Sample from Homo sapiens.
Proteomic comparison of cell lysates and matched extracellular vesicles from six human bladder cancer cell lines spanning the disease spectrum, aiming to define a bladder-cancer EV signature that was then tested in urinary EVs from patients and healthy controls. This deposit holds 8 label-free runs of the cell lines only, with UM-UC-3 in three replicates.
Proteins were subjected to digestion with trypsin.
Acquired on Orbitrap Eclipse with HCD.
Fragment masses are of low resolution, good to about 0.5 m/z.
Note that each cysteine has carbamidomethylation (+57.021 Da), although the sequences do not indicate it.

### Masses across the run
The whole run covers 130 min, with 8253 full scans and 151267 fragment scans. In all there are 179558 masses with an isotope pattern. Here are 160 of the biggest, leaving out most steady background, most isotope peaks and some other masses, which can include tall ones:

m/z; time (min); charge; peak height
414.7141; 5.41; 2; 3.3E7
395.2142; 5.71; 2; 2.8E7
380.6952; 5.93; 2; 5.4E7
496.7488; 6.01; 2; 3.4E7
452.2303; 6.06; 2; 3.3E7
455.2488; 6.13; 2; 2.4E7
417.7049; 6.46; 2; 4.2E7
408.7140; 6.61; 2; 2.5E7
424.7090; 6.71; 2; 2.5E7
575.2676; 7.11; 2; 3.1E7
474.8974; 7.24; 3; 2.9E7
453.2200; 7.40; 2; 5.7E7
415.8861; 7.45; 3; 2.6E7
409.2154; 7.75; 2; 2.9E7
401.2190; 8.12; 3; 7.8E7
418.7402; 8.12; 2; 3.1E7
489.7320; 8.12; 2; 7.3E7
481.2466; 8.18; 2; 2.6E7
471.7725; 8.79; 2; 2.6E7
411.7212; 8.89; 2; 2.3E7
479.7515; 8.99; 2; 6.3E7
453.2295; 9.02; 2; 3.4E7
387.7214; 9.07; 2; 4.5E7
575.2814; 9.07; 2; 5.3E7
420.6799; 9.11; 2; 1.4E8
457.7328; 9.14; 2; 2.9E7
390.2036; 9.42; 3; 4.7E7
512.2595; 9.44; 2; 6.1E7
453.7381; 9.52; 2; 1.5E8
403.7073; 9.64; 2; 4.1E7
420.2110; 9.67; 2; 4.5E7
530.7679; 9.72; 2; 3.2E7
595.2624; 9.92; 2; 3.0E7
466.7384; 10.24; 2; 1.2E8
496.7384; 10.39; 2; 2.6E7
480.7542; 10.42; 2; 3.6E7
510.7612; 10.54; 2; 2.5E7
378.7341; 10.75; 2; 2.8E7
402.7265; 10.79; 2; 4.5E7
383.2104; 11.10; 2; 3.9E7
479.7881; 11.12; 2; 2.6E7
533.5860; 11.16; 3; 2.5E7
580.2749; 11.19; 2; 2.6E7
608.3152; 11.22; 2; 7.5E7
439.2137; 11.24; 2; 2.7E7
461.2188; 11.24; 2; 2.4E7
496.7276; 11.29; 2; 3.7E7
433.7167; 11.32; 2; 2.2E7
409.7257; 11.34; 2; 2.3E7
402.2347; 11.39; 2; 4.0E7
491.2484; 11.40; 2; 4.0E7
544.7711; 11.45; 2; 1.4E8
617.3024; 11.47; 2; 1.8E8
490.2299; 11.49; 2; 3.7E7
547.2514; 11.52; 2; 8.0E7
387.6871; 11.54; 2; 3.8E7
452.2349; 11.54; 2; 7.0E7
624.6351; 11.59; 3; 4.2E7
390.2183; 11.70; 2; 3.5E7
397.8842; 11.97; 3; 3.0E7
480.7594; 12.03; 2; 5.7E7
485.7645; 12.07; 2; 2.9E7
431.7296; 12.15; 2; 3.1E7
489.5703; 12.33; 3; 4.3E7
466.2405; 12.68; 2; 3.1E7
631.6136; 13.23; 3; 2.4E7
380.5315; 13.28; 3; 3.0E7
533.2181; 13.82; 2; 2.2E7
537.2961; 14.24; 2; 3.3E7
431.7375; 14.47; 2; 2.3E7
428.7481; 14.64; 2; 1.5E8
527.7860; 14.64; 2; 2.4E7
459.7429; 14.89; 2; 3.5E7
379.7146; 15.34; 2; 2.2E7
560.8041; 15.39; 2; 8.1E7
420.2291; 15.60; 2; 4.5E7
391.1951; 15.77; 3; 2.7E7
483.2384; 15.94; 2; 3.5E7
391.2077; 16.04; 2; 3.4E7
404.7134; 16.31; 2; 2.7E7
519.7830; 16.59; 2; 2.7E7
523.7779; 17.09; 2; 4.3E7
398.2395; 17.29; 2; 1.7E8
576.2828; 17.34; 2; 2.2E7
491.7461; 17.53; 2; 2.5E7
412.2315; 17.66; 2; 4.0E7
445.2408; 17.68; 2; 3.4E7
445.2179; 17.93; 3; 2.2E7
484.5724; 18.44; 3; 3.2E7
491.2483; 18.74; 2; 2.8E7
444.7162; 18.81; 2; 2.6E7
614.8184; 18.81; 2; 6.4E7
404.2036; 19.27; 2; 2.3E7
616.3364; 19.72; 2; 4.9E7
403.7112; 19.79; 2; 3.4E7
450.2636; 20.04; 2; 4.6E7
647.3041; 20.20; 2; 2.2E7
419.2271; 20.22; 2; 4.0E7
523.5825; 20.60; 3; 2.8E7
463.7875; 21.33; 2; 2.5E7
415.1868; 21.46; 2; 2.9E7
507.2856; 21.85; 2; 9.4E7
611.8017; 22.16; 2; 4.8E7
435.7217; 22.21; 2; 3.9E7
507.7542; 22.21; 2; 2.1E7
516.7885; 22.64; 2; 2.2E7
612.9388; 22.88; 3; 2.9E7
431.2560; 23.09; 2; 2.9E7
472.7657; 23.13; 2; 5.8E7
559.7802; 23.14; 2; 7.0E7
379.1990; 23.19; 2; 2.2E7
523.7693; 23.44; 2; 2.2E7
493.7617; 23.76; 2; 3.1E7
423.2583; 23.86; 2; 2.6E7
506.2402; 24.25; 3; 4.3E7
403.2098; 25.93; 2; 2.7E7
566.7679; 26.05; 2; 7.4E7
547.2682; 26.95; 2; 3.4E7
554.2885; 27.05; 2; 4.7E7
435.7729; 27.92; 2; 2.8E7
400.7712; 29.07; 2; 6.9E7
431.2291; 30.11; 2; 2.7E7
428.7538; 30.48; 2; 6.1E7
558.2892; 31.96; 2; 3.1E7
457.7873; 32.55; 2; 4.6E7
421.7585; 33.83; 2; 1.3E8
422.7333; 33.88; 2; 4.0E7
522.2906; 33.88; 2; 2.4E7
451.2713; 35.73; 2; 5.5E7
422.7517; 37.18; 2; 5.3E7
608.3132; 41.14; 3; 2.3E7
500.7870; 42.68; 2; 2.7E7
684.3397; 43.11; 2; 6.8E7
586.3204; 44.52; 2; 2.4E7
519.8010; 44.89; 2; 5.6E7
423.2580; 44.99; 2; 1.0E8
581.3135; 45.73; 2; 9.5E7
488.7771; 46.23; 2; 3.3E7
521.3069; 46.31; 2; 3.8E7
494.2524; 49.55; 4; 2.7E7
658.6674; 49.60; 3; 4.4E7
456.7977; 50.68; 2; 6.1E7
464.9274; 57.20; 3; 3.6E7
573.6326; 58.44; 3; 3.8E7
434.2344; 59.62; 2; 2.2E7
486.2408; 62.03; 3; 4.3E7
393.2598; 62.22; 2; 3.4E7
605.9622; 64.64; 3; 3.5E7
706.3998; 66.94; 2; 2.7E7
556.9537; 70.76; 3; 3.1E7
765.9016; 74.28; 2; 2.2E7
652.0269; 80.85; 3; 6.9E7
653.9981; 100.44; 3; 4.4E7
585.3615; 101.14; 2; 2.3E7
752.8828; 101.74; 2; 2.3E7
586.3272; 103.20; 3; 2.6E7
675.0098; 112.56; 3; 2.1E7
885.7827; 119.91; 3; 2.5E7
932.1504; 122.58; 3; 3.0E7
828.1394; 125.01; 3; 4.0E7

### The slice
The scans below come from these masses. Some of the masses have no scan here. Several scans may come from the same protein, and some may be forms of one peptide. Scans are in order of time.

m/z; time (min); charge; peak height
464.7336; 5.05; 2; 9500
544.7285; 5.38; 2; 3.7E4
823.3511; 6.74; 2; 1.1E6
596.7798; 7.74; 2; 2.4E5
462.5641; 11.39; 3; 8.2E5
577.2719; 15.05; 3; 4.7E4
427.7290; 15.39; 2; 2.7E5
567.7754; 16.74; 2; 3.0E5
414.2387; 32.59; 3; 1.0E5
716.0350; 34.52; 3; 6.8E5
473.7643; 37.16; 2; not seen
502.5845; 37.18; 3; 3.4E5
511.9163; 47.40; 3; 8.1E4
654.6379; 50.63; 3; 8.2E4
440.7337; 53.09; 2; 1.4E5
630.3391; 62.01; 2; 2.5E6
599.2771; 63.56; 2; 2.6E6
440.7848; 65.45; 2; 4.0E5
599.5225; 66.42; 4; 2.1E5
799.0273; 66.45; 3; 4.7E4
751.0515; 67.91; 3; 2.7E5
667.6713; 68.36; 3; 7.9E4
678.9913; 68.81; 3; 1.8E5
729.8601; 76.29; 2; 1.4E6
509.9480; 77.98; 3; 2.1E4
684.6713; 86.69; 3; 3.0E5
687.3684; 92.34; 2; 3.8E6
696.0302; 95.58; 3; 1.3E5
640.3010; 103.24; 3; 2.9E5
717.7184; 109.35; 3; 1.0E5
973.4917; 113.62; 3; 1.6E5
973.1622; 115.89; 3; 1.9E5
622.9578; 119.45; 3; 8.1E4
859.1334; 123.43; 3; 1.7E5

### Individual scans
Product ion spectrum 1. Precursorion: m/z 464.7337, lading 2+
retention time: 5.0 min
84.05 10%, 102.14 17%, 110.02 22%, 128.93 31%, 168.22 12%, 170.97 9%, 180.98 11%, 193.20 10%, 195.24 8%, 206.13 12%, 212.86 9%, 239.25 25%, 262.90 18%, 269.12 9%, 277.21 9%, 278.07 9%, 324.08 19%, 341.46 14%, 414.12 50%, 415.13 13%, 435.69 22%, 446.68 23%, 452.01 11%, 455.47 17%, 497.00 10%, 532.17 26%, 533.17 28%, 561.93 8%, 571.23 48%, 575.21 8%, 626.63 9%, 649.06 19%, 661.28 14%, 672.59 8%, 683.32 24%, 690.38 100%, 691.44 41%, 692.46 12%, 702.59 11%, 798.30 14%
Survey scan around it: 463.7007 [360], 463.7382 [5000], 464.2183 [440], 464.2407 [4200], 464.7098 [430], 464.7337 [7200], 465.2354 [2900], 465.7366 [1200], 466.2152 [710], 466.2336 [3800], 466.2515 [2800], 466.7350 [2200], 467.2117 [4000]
Fragment annotation: 690.38 is y7+, 414.12 is y8++, 691.44 is y7+ 13C, 532.17 is y5+, 239.25 is b2+, 683.32 is b7+, 110.02 is imm. H
Leading candidate: THSAQTGAR, near certain, 98%

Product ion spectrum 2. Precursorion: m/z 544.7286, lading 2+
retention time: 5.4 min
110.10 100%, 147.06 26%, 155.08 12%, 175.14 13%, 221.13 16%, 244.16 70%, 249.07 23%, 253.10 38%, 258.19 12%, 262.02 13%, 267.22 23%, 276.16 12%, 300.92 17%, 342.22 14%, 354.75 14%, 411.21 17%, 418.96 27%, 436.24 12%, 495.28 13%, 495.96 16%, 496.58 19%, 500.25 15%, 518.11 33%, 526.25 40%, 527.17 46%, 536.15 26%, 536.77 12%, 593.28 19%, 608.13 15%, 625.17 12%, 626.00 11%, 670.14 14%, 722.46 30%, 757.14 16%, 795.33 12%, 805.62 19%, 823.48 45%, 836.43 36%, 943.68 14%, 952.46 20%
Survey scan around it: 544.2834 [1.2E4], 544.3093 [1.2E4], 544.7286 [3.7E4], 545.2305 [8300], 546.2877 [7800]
Fragment annotation: 253.10 is b2+, 836.43 is y8+, 418.96 is y8++, 147.06 is y1+, 593.28 is y5+, 354.75 is y6++ or b7-H2O++, 276.16 is y2+, 625.17 is b6+, 795.33 is b8-H2O+, 258.19 is y2-H2O+
Leading candidate: HDGADETSEK, near certain, 99%

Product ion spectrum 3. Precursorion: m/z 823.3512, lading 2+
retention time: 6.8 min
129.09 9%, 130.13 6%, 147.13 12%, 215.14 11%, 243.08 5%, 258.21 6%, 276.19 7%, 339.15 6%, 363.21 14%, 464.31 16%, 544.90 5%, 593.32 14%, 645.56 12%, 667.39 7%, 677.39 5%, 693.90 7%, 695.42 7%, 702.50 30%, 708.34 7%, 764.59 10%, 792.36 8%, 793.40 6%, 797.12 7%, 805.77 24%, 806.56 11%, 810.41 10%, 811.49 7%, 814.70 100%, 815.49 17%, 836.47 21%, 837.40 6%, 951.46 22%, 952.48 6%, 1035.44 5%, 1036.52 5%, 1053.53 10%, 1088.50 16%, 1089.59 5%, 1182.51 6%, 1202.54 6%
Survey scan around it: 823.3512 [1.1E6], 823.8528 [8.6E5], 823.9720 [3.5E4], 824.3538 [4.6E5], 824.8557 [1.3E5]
Against scan 2, this peptide measures about 557.25 Da heavier. Recurring here: scan 2's y1+, y2+, y5+ and y8+. Moved by the same mass: that scan's b2+ to 810.41 (b7+ here), b6+ to 1182.51 (b11+ here).
Fragment annotation: 814.70 is precursor-H2O++, 702.50 is y13++, 951.46 is y9+, 836.47 is y8+, 464.31 is y4+, 1088.50 is y10+, 363.21 is y3+, 593.32 is y5+, 645.56 is y12++, 147.13 is y1+, 215.14 is a2+, 1053.53 is b10+, 810.41 is b7+, 129.09 is y1-H2O+, 792.36 is b7-H2O+, 667.39 is a6+, 276.19 is y2+, 695.42 is b6+, 708.34 is y6+, 1202.54 is y11+, 837.40 is y8+ 13C, 1182.51 is b11+, 339.15 is b3-H2O+, 952.48 is y9+ 13C, 258.21 is y2-H2O+, 677.39 is b6-H2O+, 1089.59 is y10+ 13C, 1036.52 is b10-NH3+, 544.90 is y10++, 243.08 is b2+, 1035.44 is b10-H2O+
Leading candidate: ELNSNHDGADETSEK, near certain, 99%

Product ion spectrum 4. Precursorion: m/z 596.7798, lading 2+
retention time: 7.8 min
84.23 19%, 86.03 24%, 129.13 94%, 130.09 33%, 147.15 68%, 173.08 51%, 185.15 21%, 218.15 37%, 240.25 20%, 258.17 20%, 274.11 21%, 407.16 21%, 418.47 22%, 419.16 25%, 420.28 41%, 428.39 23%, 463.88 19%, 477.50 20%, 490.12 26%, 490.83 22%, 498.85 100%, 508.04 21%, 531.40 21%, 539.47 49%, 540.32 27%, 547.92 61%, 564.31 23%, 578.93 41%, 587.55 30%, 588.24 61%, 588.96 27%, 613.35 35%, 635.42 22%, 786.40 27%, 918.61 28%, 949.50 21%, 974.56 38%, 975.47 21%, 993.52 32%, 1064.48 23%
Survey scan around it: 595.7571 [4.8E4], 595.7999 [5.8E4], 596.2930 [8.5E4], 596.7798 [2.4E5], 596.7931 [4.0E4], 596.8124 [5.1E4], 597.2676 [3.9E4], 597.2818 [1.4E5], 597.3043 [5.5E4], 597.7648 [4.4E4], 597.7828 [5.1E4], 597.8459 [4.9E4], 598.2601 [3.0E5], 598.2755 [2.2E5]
Fragment annotation: 129.13 is y1-H2O+, 147.15 is y1+, 587.55 is precursor-H2O++, 786.40 is b7+, 1064.48 is y9+, 407.16 is y3+, 949.50 is y8+, 258.17 is y2-H2O+
Leading candidate: KDQEEGVMEK, very likely, 90%

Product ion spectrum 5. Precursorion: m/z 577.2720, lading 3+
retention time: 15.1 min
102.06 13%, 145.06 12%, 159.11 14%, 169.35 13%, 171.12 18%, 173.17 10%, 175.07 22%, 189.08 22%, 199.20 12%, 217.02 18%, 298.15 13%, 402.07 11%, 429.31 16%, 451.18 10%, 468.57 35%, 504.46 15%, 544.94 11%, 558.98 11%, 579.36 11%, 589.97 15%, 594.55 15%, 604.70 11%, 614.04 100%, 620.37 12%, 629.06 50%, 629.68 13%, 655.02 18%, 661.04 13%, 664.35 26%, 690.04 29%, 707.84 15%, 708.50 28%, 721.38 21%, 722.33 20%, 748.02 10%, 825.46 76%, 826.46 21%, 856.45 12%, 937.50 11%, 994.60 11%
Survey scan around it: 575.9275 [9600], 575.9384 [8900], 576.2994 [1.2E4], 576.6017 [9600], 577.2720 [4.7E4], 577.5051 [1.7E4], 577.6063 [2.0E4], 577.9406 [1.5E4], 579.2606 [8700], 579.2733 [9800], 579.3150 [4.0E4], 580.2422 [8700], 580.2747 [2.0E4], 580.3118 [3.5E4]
Fragment annotation: 614.04 is y11++ or b12++, 825.46 is y7+, 468.57 is y8-H2O++, 664.35 is y12++, 189.08 is a2+, 175.07 is y1+, 826.46 is y7+ 13C, 217.02 is b2+, 707.84 is y13++, 504.46 is y4+ or b5+, 298.15 is b3-H2O+, 102.06 is a1+, 199.20 is b2-H2O+
Leading candidate: ESVSTASDQPSHSLER, very likely, 90%

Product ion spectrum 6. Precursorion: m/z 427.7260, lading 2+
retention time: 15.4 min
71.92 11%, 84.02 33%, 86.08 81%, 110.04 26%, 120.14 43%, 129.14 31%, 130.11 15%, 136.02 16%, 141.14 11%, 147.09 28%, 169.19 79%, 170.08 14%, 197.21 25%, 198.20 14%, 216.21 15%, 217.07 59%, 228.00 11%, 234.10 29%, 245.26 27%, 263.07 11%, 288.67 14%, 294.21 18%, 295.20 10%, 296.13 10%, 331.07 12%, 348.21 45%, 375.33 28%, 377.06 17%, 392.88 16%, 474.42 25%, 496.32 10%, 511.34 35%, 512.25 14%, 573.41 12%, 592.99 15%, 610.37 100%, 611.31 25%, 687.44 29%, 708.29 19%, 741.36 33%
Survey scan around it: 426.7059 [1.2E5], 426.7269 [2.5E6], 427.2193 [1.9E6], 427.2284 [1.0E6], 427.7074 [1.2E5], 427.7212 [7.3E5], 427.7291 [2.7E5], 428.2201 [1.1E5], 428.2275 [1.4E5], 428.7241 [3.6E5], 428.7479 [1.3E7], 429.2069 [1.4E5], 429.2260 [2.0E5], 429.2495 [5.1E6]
Fragment annotation: 610.37 is y5+, 217.07 is a2+, 348.21 is y3+, 511.34 is y4+, 741.36 is y6+, 129.14 is y1-H2O+, 234.10 is y2+, 147.09 is y1+, 245.26 is b2+, 611.31 is y5+ 13C, 708.29 is b6+, 136.02 is imm. Y, 512.25 is y4+ 13C
Leading candidate: LMVYNSK, near certain, 99%

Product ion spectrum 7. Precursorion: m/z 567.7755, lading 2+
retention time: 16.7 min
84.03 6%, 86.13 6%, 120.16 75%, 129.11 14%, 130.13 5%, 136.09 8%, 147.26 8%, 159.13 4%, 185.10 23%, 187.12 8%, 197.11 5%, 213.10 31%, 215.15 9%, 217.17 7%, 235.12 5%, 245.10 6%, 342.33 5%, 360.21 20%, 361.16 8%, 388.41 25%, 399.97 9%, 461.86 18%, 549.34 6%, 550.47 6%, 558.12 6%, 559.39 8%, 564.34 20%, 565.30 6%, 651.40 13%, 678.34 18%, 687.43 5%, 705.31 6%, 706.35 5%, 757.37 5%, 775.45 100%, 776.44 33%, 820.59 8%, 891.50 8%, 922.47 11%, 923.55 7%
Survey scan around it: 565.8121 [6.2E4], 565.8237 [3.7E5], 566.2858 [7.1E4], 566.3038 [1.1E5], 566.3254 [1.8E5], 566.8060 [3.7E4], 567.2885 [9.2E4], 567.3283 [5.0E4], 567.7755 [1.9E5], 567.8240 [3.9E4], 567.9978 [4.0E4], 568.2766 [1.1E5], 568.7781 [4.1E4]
Fragment annotation: 775.45 is y8+, 120.16 is imm. F, 776.44 is y8+ 13C, 213.10 is b2+, 388.41 is y8++, 185.10 is a2+, 564.34 is y6+, 360.21 is b3+, 461.86 is y9++, 678.34 is y7+, 129.11 is y1-H2O+, 922.47 is y9+, 147.26 is y1+, 923.55 is y9+ 13C, 565.30 is y6+ 13C, 757.37 is y8-H2O+
Leading candidate: DPFPNSSTAAK, near certain, 99%

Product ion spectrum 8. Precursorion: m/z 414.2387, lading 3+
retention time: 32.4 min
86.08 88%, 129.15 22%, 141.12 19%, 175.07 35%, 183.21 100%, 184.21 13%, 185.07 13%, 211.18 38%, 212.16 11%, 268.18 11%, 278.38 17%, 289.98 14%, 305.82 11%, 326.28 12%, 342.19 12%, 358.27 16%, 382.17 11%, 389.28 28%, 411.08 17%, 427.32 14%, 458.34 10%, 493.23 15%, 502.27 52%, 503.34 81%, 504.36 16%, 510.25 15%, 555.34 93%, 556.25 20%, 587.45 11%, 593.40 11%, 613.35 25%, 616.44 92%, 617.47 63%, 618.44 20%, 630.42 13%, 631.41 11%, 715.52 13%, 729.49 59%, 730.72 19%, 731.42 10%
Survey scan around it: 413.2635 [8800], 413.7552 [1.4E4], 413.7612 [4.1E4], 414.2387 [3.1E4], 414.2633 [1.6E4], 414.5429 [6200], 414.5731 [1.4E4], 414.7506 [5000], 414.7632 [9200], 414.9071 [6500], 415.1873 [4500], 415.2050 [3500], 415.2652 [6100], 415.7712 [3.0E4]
Fragment annotation: 86.08 is imm. L/I, 502.27 is y4+, 175.07 is y1+, 389.28 is y3+, 411.08 is b4+, 510.25 is b5+, 289.98 is y2+, 630.42 is y5+, 731.42 is y6+
Leading candidate: KNPAVTQLVDR, near certain, 99%

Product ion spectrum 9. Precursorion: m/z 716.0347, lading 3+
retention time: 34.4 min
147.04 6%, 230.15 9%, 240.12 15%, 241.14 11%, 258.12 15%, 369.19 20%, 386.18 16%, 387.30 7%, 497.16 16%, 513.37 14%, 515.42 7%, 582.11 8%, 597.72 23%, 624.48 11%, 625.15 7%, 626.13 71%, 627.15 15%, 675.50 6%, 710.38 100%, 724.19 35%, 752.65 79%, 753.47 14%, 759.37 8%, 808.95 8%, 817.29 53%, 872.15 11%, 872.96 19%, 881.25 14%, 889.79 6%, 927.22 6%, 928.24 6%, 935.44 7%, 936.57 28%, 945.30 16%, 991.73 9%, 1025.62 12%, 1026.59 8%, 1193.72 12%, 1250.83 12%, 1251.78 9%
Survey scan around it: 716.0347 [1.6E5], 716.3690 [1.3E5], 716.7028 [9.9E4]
Fragment annotation: 710.38 is precursor-H2O+++, 752.65 is y15++, 626.13 is y12++, 817.29 is y16++, 724.19 is y14++, 597.72 is y11++, 369.19 is b3-NH3+, 386.18 is b3+, 497.16 is b4-NH3+, 945.30 is y18++, 240.12 is b2-H2O+, 258.12 is b2+, 881.25 is y17++, 513.37 is y9++, 1025.62 is y9+, 1193.72 is y11+, 1250.83 is y12+, 872.15 is b17++ or y17-H2O++, 991.73 is b19-H2O++, 1251.78 is y12+ 13C, 230.15 is a2+, 1026.59 is y9+ 13C, 935.44 is b9-H2O+, 675.50 is y13++, 927.22 is b18-H2O++, 147.04 is y1+
Leading candidate: QEQQEGPVGPAPSRPALQEK, near certain, 99%

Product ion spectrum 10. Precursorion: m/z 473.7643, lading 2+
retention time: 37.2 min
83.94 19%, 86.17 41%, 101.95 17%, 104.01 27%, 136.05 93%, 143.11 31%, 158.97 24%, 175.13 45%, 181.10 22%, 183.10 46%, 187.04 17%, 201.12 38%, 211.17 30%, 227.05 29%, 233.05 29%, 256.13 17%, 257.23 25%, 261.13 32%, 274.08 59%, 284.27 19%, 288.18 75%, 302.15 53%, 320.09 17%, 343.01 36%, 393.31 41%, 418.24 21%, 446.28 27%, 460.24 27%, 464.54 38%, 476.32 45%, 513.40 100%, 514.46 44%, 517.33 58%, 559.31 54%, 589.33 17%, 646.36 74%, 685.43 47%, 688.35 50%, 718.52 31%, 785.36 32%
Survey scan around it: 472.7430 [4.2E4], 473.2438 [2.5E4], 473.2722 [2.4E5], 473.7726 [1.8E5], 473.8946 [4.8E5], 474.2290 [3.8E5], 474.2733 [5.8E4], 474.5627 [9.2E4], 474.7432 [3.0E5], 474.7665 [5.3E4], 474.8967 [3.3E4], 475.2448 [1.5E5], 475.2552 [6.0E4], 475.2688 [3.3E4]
Fragment annotation: 288.18 is y2+, 476.32 is y4+, 175.13 is y1+, 86.17 is imm. L/I, 201.12 is a2+, 464.54 is precursor-H2O++, 718.52 is y6+, 211.17 is b2-H2O+, 589.33 is y5+, 101.95 is a1+
Leading candidate: EVEITSLR, near certain, 99%

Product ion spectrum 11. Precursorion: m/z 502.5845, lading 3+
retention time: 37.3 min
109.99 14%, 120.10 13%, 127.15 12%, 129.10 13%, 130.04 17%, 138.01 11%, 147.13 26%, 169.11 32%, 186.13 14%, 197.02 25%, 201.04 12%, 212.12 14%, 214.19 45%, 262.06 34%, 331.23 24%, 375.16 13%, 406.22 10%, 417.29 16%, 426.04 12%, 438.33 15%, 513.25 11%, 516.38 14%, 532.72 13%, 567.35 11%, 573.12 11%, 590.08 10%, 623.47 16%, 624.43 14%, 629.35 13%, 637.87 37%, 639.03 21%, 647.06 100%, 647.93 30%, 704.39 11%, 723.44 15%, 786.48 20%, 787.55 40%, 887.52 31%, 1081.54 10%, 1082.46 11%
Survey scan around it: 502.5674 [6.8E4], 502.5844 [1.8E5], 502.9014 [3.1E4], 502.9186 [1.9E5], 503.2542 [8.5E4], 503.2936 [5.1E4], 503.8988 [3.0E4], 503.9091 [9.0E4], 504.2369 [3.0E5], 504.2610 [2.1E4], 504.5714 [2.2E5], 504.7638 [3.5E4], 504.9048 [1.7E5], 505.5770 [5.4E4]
Fragment annotation: 647.06 is y11++, 214.19 is b2+, 637.87 is y11-H2O++, 262.06 is y2+, 887.52 is y7+, 147.13 is y1+, 786.48 is y6+, 623.47 is y5+, 109.99 is imm. H, 186.13 is a2+, 375.16 is y3+, 129.10 is y1-H2O+, 120.10 is imm. F, 513.25 is y8++, 1081.54 is y9+
Leading candidate: VNPNGHTYTFIDK, near certain, 99%

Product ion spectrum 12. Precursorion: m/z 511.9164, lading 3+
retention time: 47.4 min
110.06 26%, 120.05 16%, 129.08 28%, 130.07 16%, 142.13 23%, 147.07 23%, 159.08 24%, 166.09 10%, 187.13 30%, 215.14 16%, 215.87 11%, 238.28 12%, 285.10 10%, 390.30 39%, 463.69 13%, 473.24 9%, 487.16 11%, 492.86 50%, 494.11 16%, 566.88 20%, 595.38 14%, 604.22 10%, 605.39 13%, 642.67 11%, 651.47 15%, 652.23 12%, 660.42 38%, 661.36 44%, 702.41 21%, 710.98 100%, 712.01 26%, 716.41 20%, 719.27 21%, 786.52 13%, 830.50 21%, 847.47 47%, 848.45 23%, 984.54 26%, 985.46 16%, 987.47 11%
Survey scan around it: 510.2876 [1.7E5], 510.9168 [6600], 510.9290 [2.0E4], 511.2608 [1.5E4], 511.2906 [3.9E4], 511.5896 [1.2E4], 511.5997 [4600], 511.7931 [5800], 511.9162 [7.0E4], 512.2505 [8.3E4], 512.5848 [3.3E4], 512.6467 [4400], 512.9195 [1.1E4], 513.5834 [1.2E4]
Fragment annotation: 710.98 is y12++, 492.86 is y8++, 847.47 is y7+, 390.30 is y3+, 660.42 is y11++, 187.13 is a2+, 129.08 is y1-H2O+, 110.06 is imm. H, 984.54 is y8+, 159.08 is imm. W, 848.45 is y7+ 13C, 147.07 is y1+, 719.27 is y6+, 215.14 is b2+, 120.05 is imm. F, 985.46 is y8+ 13C, 651.47 is y11-H2O++, 604.22 is y5+
Leading candidate: ITSTFHQDVDGWK, near certain, 99%

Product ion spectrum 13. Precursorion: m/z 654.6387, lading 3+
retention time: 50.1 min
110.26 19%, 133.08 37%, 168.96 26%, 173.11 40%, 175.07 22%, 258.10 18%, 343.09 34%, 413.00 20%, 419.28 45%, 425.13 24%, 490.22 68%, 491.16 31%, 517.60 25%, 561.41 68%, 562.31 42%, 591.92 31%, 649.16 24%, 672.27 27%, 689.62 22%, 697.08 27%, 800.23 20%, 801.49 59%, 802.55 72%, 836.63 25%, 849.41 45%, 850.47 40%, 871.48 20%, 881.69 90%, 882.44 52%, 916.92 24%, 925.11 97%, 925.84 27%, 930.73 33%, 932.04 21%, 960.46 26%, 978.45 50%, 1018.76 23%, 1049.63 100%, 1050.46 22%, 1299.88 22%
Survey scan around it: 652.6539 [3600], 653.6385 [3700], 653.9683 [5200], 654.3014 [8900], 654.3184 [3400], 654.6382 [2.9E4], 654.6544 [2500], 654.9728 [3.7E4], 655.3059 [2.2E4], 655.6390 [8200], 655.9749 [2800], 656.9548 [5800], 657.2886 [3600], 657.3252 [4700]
Fragment annotation: 1049.63 is y9+, 925.11 is y16++, 881.69 is y15++, 490.22 is y4+, 561.41 is y5+, 801.49 is y14++, 978.45 is y8+, 419.28 is y3+, 849.41 is y7+, 173.11 is a2+, 960.46 is y8-H2O+, 425.13 is y7++, 175.07 is y1+, 1050.46 is y9+ 13C, 800.23 is b7+, 110.26 is imm. H
Leading candidate: LSCTSNHLAECQAAMLR, near certain, 99%

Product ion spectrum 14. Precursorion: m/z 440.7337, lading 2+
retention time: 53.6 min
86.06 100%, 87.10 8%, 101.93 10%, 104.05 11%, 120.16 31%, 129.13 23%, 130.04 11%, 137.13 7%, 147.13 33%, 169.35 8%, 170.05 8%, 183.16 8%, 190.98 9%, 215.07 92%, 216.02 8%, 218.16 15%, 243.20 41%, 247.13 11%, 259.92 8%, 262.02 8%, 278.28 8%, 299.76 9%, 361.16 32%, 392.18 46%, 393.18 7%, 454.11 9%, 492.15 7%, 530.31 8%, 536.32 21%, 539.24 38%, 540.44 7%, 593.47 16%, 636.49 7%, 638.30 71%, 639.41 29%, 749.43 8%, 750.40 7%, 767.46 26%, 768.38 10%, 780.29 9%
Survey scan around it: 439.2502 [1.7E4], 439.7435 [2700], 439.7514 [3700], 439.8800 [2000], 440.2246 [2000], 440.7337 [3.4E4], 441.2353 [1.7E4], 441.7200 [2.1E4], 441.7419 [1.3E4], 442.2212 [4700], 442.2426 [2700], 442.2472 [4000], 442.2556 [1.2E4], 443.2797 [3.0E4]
Fragment annotation: 215.07 is a2+, 638.30 is y5+, 392.18 is y3+, 243.20 is b2+, 539.24 is y4+, 147.13 is y1+, 120.16 is imm. F, 639.41 is y5+ 13C, 767.46 is y6+, 129.13 is y1-H2O+, 104.05 is imm. M, 768.38 is y6+ 13C, 749.43 is y6-H2O+, 278.28 is y2+, 393.18 is y3+ 13C, 540.44 is y4+ 13C
Leading candidate: LEVFNMK, near certain, 99%

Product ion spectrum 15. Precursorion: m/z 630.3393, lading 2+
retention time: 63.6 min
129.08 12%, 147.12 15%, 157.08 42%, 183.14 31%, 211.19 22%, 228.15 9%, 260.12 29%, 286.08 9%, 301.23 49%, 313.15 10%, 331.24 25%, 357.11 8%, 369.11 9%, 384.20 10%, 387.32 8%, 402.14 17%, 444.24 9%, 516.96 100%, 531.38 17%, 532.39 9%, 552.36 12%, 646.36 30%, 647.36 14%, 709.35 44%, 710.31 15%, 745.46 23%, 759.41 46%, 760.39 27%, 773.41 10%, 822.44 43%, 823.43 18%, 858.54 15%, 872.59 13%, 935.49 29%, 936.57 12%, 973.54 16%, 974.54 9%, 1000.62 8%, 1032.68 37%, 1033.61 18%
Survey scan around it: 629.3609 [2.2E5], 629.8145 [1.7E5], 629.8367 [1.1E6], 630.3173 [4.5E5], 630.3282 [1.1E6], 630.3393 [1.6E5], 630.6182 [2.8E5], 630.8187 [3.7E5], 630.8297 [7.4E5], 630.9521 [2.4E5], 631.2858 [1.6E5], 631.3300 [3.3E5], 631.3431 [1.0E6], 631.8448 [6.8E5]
Fragment annotation: 157.08 is y1-H2O+, 646.36 is y5+, 745.46 is y6+, 647.36 is y5+ 13C, 872.59 is b7+, 286.08 is b2+, 369.11 is b3-H2O+, 387.32 is b3+
Leading candidate: ERTKVEEVNR, very likely, 95%

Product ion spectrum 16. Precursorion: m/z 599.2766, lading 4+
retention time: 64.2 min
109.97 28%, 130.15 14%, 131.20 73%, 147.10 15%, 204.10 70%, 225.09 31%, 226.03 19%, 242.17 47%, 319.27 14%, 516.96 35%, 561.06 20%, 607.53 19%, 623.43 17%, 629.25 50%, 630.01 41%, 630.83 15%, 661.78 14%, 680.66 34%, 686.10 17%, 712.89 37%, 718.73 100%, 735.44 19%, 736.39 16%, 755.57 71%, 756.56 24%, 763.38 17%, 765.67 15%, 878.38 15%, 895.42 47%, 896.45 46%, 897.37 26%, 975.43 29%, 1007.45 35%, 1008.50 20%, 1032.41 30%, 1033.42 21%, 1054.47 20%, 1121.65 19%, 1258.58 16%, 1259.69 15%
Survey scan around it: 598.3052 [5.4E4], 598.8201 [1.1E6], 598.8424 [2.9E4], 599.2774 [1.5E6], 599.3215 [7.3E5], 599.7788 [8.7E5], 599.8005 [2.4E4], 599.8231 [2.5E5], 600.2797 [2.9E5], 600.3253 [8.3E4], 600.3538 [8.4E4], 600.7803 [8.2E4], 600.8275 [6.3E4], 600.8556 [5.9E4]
Fragment annotation: 718.73 is y19+++, 204.10 is y2+, 629.25 is y11++, 242.17 is b2+, 895.42 is y8+, 1007.45 is b9-NH3+, 516.96 is y9++, 680.66 is y18+++, 225.09 is b2-NH3+, 1032.41 is y9+, 109.97 is imm. H, 1033.42 is y9+ 13C, 561.06 is y5+ or b10-NH3++, 1008.50 is b9-NH3+ 13C, 735.44 is y7+, 686.10 is y12++, 623.43 is b6-H2O+ or y16+++, 147.10 is y1+, 878.38 is y8-NH3+, 130.15 is y1-NH3+, 319.27 is y3+
Leading candidate: LQNGDLDHMIPQHCSSELDGK, near certain, 99%

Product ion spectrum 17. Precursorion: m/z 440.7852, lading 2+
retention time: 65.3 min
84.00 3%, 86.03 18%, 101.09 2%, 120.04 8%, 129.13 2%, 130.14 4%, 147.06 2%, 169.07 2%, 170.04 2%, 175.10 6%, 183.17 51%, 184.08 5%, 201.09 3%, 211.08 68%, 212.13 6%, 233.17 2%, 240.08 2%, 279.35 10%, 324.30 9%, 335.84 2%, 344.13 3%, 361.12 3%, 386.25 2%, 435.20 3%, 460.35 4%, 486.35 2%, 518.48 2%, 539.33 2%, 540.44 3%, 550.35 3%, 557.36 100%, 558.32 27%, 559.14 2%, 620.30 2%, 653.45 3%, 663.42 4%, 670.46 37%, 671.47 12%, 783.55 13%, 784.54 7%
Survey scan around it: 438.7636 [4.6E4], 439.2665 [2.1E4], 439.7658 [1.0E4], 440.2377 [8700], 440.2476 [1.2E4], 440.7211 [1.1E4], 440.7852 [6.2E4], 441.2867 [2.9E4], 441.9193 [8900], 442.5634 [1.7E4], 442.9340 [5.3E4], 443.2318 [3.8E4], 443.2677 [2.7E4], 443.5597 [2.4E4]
Fragment annotation: 557.36 is y5+, 211.08 is b2+, 183.17 is a2+, 670.46 is y6+, 558.32 is y5+ 13C, 86.03 is imm. L/I, 783.55 is y7+, 671.47 is y6+ 13C, 279.35 is y5++, 324.30 is b3+, 784.54 is y7+ 13C, 175.10 is y1+, 460.35 is y4+, 361.12 is y3+, 653.45 is y6-NH3+, 344.13 is y3-NH3+, 335.84 is y6++, 539.33 is y5-H2O+
Leading candidate: PLLPVSVR, near certain, 99%

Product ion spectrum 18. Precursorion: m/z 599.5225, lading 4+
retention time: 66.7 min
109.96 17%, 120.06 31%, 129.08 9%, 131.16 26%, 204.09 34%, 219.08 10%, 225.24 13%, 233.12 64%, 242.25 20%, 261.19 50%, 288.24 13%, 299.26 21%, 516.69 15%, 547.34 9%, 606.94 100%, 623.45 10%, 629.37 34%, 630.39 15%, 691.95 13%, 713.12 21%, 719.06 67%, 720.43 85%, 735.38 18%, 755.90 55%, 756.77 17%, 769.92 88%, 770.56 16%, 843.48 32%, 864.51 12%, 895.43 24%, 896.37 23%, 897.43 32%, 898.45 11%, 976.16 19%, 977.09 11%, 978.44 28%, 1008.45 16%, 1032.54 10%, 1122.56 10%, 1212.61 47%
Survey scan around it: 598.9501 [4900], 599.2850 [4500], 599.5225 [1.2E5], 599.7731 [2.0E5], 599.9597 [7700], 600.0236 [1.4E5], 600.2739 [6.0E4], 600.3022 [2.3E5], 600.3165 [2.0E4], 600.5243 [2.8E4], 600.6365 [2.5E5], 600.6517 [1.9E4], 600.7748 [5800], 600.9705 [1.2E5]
Relative to scan 16, this peptide measures about 0.98 Da heavier. The peaks in common include scan 16's b2+, y2+, y7+, y8+, y9+, y9++, y11++ and y19+++.
Fragment annotation: 719.06 is y19+++, 629.37 is y11++, 204.09 is y2+, 895.43 is y8+, 242.25 is b2+, 735.38 is y7+, 109.96 is imm. H, 1008.45 is b9-NH3+, 516.69 is y9++, 225.24 is b2-NH3+, 1032.54 is y9+, 129.08 is y1-H2O+, 547.34 is y14+++
Leading candidate: LQN(+0.98)GDLDHMIPQHCSSELDGK, very likely, 85%

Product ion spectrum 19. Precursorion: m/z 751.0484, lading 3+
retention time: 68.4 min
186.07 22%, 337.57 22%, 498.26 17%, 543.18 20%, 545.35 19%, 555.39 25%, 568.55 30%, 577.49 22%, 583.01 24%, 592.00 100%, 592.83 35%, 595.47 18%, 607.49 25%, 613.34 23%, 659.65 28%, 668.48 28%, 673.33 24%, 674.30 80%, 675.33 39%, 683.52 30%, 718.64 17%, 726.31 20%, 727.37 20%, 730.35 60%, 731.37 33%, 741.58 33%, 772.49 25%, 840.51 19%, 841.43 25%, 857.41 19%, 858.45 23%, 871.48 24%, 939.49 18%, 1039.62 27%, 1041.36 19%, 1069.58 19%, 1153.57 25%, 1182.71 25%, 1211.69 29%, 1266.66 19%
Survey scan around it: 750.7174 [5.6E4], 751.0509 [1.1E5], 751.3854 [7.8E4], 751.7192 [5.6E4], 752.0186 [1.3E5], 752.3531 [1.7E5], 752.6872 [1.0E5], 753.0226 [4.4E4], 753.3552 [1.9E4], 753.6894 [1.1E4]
Fragment annotation: 741.58 is y16-H2O++, 1211.69 is y12+, 1039.62 is b12+, 607.49 is b6+, 772.49 is y7+, 871.48 is y8+, 673.33 is y6+, 337.57 is y6++, 545.35 is y5+
Leading candidate: ALHEGVGSGSGSPDGAVVQGLVEK as its M+1 isotope, long shot, 30%

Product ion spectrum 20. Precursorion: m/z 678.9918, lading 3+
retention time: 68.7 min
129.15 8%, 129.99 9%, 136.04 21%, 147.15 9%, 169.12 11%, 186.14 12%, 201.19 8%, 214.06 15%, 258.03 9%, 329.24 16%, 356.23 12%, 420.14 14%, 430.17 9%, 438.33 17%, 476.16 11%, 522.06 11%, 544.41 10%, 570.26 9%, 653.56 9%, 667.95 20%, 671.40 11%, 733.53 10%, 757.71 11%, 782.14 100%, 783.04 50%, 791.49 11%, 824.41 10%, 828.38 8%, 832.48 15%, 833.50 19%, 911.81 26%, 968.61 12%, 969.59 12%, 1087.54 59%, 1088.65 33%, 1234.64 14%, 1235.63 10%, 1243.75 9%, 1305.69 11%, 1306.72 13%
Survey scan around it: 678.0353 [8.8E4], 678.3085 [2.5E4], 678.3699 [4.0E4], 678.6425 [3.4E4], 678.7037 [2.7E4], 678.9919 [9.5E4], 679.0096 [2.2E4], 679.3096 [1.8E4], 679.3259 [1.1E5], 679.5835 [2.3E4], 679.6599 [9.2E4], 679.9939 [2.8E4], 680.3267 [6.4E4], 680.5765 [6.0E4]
Fragment annotation: 782.14 is y13++, 1087.54 is y9+, 1088.65 is y9+ 13C, 911.81 is y16++, 136.04 is imm. Y, 214.06 is b2+, 832.48 is y14++, 1234.64 is y10+, 968.61 is y17++, 186.14 is a2+, 1305.69 is y11+, 1235.63 is y10+ 13C, 544.41 is y9++, 733.53 is y12++, 570.26 is b6+, 653.56 is y11++, 147.15 is y1+, 129.15 is y1-H2O+
Leading candidate: VNGTTPCAFPTHYEEALK, near certain, 99%

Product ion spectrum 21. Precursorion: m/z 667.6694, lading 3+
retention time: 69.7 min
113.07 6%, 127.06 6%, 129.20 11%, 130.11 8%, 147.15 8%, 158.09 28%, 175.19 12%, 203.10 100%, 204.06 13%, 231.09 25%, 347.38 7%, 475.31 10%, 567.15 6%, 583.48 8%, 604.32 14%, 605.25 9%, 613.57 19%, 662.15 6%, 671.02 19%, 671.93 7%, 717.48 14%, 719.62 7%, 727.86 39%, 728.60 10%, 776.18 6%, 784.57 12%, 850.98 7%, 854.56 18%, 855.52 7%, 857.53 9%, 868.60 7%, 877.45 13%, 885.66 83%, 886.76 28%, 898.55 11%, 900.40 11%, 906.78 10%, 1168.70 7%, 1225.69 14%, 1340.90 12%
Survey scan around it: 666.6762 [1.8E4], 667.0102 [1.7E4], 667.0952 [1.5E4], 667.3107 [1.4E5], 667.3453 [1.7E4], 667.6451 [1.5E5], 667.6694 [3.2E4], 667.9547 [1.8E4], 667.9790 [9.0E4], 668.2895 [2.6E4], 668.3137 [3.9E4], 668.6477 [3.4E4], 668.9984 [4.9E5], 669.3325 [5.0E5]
Fragment annotation: 203.10 is b3++, 727.86 is b11++, 613.57 is b9++, 129.20 is y1-H2O+, 147.15 is y1+, 567.15 is y10++, 662.15 is b10-H2O++
Leading candidate: QEFEFWYPVDLRVSGK as its M+1 isotope, long shot, 20%; alternatively GPPGPQGDPGVRGPAGEKGDR, long shot, 15%
Another sequence also explains some of the peaks.

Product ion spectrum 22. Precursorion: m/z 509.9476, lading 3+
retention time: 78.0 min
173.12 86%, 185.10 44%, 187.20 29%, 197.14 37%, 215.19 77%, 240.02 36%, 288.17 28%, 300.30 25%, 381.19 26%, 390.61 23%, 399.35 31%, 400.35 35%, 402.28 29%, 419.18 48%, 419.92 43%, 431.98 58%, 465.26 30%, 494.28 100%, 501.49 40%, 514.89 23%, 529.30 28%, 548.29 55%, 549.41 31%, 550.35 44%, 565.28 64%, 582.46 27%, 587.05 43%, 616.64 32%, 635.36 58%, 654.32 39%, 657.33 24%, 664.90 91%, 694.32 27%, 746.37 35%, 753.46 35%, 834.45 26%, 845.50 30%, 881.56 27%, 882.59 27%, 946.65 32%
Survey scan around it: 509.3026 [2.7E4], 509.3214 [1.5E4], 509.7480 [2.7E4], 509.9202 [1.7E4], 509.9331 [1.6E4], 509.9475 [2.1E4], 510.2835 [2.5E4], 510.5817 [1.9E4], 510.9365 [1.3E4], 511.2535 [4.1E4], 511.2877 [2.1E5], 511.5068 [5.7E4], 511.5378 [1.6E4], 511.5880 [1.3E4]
Fragment annotation: 215.19 is b2+, 550.35 is y10++, 654.32 is y6+, 197.14 is b2-H2O+, 753.46 is y7+, 402.28 is y4+, 187.20 is a2+, 288.17 is a3+, 881.56 is y8+, 657.33 is y12++, 514.89 is y9++
Leading candidate: ITTLAFQVHDGLGR, near certain, 99%

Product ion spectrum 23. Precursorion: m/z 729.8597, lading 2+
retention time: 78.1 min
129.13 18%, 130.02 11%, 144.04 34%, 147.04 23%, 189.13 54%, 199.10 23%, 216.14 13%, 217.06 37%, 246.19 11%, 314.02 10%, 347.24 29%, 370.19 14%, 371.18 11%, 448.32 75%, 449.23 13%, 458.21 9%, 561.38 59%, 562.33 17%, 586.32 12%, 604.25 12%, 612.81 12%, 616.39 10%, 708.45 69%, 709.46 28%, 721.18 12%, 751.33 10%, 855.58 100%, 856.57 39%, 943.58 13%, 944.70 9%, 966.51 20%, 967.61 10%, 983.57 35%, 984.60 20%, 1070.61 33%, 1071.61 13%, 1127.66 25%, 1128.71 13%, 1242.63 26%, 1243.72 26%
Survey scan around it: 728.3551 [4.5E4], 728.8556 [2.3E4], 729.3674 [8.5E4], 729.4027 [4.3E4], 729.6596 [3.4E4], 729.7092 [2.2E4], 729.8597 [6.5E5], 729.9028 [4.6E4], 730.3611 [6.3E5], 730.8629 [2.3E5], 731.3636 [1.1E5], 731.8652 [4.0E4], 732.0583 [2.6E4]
Fragment annotation: 708.45 is b7+, 709.46 is b7+ 13C, 147.04 is y1+, 129.13 is y1-H2O+, 604.25 is y5-H2O+, 721.18 is precursor-H2O++, 751.33 is y6+
Leading candidate: GDGYVDTESKFLK, likely, 65%; alternatively YYMSARHMALSK as its M+1 isotope, long shot, 15%
Another sequence also explains some of the peaks.

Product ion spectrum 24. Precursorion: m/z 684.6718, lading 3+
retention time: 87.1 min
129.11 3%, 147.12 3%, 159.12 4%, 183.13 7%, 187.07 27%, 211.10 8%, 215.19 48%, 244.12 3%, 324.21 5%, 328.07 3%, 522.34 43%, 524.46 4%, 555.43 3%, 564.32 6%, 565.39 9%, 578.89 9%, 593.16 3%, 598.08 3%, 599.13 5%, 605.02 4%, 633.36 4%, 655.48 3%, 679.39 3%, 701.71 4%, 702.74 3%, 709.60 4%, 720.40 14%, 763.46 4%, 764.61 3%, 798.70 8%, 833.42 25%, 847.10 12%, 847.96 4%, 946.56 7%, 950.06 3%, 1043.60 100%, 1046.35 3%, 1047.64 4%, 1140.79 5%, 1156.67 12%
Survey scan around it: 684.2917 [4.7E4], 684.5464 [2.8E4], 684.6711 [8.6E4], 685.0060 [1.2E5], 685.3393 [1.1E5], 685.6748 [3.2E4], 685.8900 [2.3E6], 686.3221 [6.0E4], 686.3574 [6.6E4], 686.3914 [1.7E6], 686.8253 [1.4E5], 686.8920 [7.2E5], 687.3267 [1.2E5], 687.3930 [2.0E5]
Fragment annotation: none made
Leading candidate: unidentified

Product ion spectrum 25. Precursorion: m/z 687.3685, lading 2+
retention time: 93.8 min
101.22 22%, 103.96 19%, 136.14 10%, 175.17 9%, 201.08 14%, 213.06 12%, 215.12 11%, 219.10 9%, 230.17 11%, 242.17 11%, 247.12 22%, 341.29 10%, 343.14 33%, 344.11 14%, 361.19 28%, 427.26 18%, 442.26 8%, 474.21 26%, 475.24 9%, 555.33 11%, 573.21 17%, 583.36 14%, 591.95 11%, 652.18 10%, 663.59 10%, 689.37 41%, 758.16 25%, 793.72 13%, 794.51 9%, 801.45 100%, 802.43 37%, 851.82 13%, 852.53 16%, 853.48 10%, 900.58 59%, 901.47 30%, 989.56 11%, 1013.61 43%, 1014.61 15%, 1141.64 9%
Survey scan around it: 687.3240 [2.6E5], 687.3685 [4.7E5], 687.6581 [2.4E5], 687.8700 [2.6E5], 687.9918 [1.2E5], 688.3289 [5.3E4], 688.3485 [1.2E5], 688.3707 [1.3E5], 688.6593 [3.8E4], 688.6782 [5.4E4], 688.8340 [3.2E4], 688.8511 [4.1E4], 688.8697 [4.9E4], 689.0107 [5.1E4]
Fragment annotation: 801.45 is y7+, 900.58 is y8+, 1013.61 is b10+, 802.43 is y7+ 13C, 343.14 is y3-H2O+, 901.47 is y8+ 13C, 361.19 is y3+, 474.21 is b5+ or y4+, 573.21 is b6+ or y5+, 1014.61 is b10+ 13C, 555.33 is b6-H2O+ or y5-H2O+, 215.12 is y2-NH3+, 242.17 is b3-H2O+, 175.17 is y1+
Leading candidate: GN(+0.98)SLTVLDVLEGR, likely, 75%

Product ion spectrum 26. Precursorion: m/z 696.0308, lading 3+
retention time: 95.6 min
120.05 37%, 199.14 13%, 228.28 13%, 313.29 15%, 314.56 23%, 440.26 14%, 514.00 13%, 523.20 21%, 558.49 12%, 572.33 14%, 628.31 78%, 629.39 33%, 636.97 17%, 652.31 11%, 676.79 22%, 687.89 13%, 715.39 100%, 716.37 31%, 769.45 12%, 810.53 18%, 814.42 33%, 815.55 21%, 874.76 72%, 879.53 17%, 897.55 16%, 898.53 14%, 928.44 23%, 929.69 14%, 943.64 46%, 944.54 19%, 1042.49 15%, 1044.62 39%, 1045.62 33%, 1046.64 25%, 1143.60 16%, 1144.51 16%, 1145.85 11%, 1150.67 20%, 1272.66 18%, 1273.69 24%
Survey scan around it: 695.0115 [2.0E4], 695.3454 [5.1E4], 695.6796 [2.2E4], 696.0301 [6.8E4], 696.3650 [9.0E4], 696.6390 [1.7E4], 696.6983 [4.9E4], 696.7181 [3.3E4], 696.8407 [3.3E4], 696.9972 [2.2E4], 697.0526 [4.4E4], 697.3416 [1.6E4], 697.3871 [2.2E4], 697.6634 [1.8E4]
Fragment annotation: 715.39 is y6+, 628.31 is y5+, 943.64 is y8+, 1044.62 is b9+, 120.05 is imm. F, 814.42 is y7+, 629.39 is y5+ 13C, 716.37 is y6+ 13C, 523.20 is b9++, 815.55 is y7+ 13C, 944.54 is y8+ 13C, 810.53 is b7+, 1272.66 is b11+, 636.97 is b11++, 879.53 is b8-H2O+, 1143.60 is b10+, 897.55 is b8+, 1042.49 is y9+, 572.33 is b10++, 514.00 is b9-H2O++, 769.45 is b14-H2O++
Leading candidate: RPLSIQDSFVEVSPVCPR, very likely, 90%

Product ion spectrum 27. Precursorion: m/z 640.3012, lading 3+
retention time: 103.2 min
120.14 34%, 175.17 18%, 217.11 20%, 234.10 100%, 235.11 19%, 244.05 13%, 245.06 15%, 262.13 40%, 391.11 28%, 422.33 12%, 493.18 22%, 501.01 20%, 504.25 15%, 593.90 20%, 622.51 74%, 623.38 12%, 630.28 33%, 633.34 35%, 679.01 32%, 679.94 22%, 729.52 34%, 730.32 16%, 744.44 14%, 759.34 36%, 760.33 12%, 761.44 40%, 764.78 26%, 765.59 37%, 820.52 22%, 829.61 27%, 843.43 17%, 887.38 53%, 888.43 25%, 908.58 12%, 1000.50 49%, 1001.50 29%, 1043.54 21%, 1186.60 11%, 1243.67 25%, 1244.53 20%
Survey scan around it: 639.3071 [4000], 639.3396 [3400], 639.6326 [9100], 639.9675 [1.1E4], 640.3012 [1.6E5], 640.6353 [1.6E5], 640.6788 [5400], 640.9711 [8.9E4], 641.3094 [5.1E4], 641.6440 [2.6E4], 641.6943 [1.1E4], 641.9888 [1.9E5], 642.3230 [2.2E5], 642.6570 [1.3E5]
Fragment annotation: 234.10 is a2+, 622.51 is y10++, 887.38 is y7+, 1000.50 is y8+, 262.13 is y2+ or b2+, 759.34 is y6+, 729.52 is y12++, 120.14 is imm. F, 630.28 is y5+, 679.01 is y11++, 1001.50 is y8+ 13C, 391.11 is b3+, 829.61 is y14++ or b14++, 764.78 is y13++, 1243.67 is y10+, 888.43 is y7+ 13C, 820.52 is b14-H2O++ or y14-H2O++, 493.18 is y4+, 1244.53 is y10+ 13C, 501.01 is y8++, 593.90 is y9++, 175.17 is y1+, 245.06 is b2-NH3+ or y2-NH3+, 244.05 is b2-H2O+ or y2-H2O+, 760.33 is y6+ 13C, 422.33 is y3+, 1186.60 is y9+
Leading candidate: NFEATLGWLQEHACSR, near certain, 99%

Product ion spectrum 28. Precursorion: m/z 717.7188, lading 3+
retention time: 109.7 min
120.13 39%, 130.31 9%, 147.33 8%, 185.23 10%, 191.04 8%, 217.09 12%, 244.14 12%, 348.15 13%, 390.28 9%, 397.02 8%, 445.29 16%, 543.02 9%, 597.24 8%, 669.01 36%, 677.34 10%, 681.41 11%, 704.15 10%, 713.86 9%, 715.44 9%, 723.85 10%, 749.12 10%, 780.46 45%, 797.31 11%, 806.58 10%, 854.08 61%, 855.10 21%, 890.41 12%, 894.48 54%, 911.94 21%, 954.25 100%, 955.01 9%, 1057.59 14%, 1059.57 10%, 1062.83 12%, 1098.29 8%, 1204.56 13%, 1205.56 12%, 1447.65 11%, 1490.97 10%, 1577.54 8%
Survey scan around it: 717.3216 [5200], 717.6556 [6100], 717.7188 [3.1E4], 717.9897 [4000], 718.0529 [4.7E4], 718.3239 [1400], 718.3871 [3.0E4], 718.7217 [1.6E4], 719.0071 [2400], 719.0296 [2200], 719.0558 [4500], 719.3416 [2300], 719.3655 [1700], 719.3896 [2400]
Fragment annotation: 954.25 is y17++, 854.08 is y15++, 894.48 is y9+, 780.46 is y14++, 120.13 is imm. F, 669.01 is y18+++ or b11-H2O++, 445.29 is b4+, 1057.59 is y10+, 1204.56 is y11+, 217.09 is a2+, 244.14 is y5++, 1205.56 is y11+ 13C, 797.31 is y8+, 677.34 is a6+, 723.85 is y13++, 147.33 is y1+
Leading candidate: FPSLFINQFYPRPGTPAAK, near certain, 99%

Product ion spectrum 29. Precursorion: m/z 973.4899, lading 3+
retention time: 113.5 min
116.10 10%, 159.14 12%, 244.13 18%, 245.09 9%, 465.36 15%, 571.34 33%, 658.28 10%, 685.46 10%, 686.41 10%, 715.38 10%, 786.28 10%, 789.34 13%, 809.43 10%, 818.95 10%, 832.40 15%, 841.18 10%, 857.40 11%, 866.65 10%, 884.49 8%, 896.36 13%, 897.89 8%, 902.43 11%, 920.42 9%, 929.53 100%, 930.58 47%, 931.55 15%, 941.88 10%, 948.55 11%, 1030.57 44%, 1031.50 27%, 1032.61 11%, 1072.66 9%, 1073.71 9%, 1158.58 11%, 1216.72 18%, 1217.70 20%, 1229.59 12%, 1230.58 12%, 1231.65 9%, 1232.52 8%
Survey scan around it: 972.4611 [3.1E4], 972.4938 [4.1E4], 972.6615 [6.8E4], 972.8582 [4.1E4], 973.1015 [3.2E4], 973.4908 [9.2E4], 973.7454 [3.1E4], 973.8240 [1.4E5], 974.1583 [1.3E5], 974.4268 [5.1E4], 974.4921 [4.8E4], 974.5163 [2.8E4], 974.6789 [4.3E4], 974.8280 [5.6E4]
Fragment annotation: 929.53 is y8+, 930.58 is y8+ 13C, 1030.57 is y9+, 571.34 is y5+, 1031.50 is y9+ 13C, 244.13 is b3+, 1216.72 is y10+, 465.36 is y8++, 832.40 is y7+, 789.34 is b8+, 1229.59 is b12+, 159.14 is imm. W, 902.43 is b9+, 1158.58 is b11+, 685.46 is y6+, 715.38 is b14++, 884.49 is b9-H2O+
Leading candidate: SGVISDTELQQALSN(+0.98)GTWTPFNPVTVR, likely, 80%

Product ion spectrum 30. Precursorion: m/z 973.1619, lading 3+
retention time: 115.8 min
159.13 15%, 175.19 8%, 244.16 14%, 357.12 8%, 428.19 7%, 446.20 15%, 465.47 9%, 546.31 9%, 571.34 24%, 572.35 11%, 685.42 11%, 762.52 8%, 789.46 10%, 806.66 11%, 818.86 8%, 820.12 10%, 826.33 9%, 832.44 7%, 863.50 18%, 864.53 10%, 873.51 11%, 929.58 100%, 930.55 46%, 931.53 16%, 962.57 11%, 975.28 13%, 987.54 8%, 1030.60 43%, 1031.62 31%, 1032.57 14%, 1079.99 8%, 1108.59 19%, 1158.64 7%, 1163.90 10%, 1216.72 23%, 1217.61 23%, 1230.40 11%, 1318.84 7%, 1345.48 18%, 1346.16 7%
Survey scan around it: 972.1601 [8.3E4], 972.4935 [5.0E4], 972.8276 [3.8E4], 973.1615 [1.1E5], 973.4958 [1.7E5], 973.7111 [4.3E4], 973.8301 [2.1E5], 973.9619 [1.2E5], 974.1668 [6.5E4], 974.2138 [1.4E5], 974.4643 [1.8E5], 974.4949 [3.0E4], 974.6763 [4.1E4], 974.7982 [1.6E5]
Fragment annotation: 929.58 is y8+, 930.55 is y8+ 13C, 1030.60 is y9+, 1031.62 is y9+ 13C, 571.34 is y5+, 1216.72 is y10+, 159.13 is imm. W, 244.16 is b3+, 572.35 is y5+ 13C, 685.42 is y6+, 789.46 is b8+, 465.47 is y8++, 175.19 is y1+, 1158.64 is b11+, 832.44 is y7+
Leading candidate: SGVISDTELQQALSNGTWTPFNPVTVR, very likely, 90%

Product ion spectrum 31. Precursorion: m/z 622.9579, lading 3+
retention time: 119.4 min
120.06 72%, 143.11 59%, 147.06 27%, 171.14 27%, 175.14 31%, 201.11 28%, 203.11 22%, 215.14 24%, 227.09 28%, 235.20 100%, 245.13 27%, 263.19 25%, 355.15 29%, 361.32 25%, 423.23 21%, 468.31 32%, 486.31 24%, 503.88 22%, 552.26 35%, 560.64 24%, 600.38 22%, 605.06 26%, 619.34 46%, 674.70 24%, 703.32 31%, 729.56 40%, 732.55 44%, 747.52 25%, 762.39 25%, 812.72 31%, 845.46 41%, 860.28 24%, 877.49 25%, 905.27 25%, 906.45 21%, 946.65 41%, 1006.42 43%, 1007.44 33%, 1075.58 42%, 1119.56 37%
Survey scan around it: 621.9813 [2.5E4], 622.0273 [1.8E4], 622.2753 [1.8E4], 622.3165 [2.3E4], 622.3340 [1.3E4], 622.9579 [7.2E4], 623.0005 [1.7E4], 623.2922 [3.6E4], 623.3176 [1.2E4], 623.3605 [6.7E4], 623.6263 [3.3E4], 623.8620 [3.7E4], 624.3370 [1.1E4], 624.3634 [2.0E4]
Fragment annotation: 235.20 is a2+, 120.06 is imm. F, 1006.42 is y8+, 1119.56 is y9+, 1007.44 is y8+ 13C, 468.31 is y4+, 147.06 is y1+, 245.13 is b2-H2O+, 877.49 is y7+, 263.19 is b2+, 762.39 is y6+, 560.64 is y9++, 674.70 is y11++, 503.88 is y8++
Leading candidate: DFEQDILEDMYHAIK, very likely, 90%

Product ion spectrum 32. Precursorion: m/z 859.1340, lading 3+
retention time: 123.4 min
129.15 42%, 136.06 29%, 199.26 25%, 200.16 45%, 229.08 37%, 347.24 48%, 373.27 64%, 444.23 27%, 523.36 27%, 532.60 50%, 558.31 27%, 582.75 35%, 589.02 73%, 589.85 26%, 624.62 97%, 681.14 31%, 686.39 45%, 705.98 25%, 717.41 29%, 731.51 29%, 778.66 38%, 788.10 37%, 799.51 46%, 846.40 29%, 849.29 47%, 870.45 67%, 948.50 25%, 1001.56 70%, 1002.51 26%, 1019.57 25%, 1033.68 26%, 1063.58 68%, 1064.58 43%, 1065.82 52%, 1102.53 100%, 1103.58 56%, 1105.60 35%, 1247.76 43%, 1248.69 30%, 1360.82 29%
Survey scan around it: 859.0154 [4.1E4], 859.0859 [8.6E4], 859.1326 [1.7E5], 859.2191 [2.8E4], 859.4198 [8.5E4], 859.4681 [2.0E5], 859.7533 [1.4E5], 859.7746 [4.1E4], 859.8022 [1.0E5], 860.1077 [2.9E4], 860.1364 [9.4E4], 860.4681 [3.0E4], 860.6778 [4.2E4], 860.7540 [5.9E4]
Fragment annotation: 1102.53 is y10+, 624.62 is b11++, 589.02 is b10++, 1001.56 is y9+, 1063.58 is b9+, 870.45 is y8+, 373.27 is y3+, 1103.58 is y10+ 13C, 532.60 is b9++, 799.51 is y7+, 686.39 is y6+, 1247.76 is b11+, 1064.58 is b9+ 13C, 129.15 is y1-H2O+, 229.08 is b2+, 788.10 is b14++, 681.14 is b12++, 1248.69 is b11+ 13C, 1360.82 is b12+, 136.06 is imm. Y, 558.31 is y5+, 444.23 is y4+, 523.36 is b9-H2O++, 1002.51 is y9+ 13C
Leading candidate: DLVKPPYSYIALITMAIQNAPEK, near certain, 99%

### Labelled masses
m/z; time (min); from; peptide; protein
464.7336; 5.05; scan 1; THSAQTGAR; DDX54
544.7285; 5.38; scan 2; HDGADETSEK; SET
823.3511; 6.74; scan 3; ELNSNHDGADETSEK; SET
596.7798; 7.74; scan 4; KDQEEGVMEK; SLC39A14
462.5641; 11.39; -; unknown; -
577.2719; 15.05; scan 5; ESVSTASDQPSHSLER; PARD3
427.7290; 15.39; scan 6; LMVYNSK; GORASP1
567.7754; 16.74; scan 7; DPFPNSSTAAK; ADAM17
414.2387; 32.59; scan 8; KNPAVTQLVDR; CPD
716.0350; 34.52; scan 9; QEQQEGPVGPAPSRPALQEK; DDX54
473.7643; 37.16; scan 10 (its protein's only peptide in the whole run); EVEITSLR; GCC1 (rests on one peptide)
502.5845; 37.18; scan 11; VNPNGHTYTFIDK; MAGEB2
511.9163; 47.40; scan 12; ITSTFHQDVDGWK; LAMC2
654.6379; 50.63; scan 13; LSCTSNHLAECQAAMLR; FYCO1
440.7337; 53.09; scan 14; LEVFNMK; GORASP1
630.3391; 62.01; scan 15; ERTKVEEVNR; FYCO1
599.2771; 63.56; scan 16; LQNGDLDHMIPQHCSSELDGK; SLC39A14
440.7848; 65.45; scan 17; PLLPVSVR; MFN2
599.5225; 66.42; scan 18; LQN(+0.98)GDLDHMIPQHCSSELDGK; SLC39A14
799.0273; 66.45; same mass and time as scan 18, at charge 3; LQN(+0.98)GDLDHMIPQHCSSELDGK; SLC39A14
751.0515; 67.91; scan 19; ALHEGVGSGSGSPDGAVVQGLVEK as its M+1 isotope (only a guess); LAMC2, if the peptide is right
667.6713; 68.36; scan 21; QEFEFWYPVDLRVSGK as its M+1 isotope (only a guess); LARS1, if the peptide is right
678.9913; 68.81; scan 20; VNGTTPCAFPTHYEEALK; MAGEB2
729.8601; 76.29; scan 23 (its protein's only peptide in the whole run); GDGYVDTESKFLK (uncertain); SELENOW, if the peptide is right (rests on one peptide)
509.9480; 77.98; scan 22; ITTLAFQVHDGLGR; MBOAT1
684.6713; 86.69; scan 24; unknown; -
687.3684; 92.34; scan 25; GN(+0.98)SLTVLDVLEGR (uncertain); VWA8, if the peptide is right
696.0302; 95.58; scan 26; RPLSIQDSFVEVSPVCPR; SEMA4B
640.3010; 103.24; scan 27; NFEATLGWLQEHACSR; LARS1
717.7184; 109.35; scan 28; FPSLFINQFYPRPGTPAAK; CDKAL1
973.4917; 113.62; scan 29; SGVISDTELQQALSN(+0.98)GTWTPFNPVTVR (uncertain); PDCD6, if the peptide is right
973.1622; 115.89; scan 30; SGVISDTELQQALSNGTWTPFNPVTVR; PDCD6
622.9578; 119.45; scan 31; DFEQDILEDMYHAIK; -
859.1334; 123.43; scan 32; DLVKPPYSYIALITMAIQNAPEK; FOXC2

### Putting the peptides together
- Scans 1 and 9: 2 peptides of ATP-dependent RNA helicase DDX54 (DDX54, Q8TDD1). These scans cover residues 160-168 and 612-631 of its 881 residues.
- Scans 2 and 3: 2 peptides of Isoform 2 of Protein SET (SET, Q01105-2). These scans cover residues 12-26 of its 277 residues.
- Scans 4, 16 and 18: 2 peptides of Metal cation symporter ZIP14 (SLC39A14, Q15043). These scans cover residues 267-297 of its 492 residues.
- Scans 6 and 14: 2 peptides of Golgi reassembly-stacking protein 1 (GORASP1, Q9BQQ3). These scans cover residues 69-75 and 163-169 of its 440 residues.
- Scans 11 and 20: 2 peptides of Melanoma-associated antigen B2 (MAGEB2, O15479). These scans cover residues 171-183 and 295-312 of its 319 residues.
- Scans 13 and 15: 2 peptides of FYVE and coiled-coil domain-containing protein 1 (FYCO1, Q9BQS8). These scans cover residues 413-422 and 1060-1076 of its 1478 residues.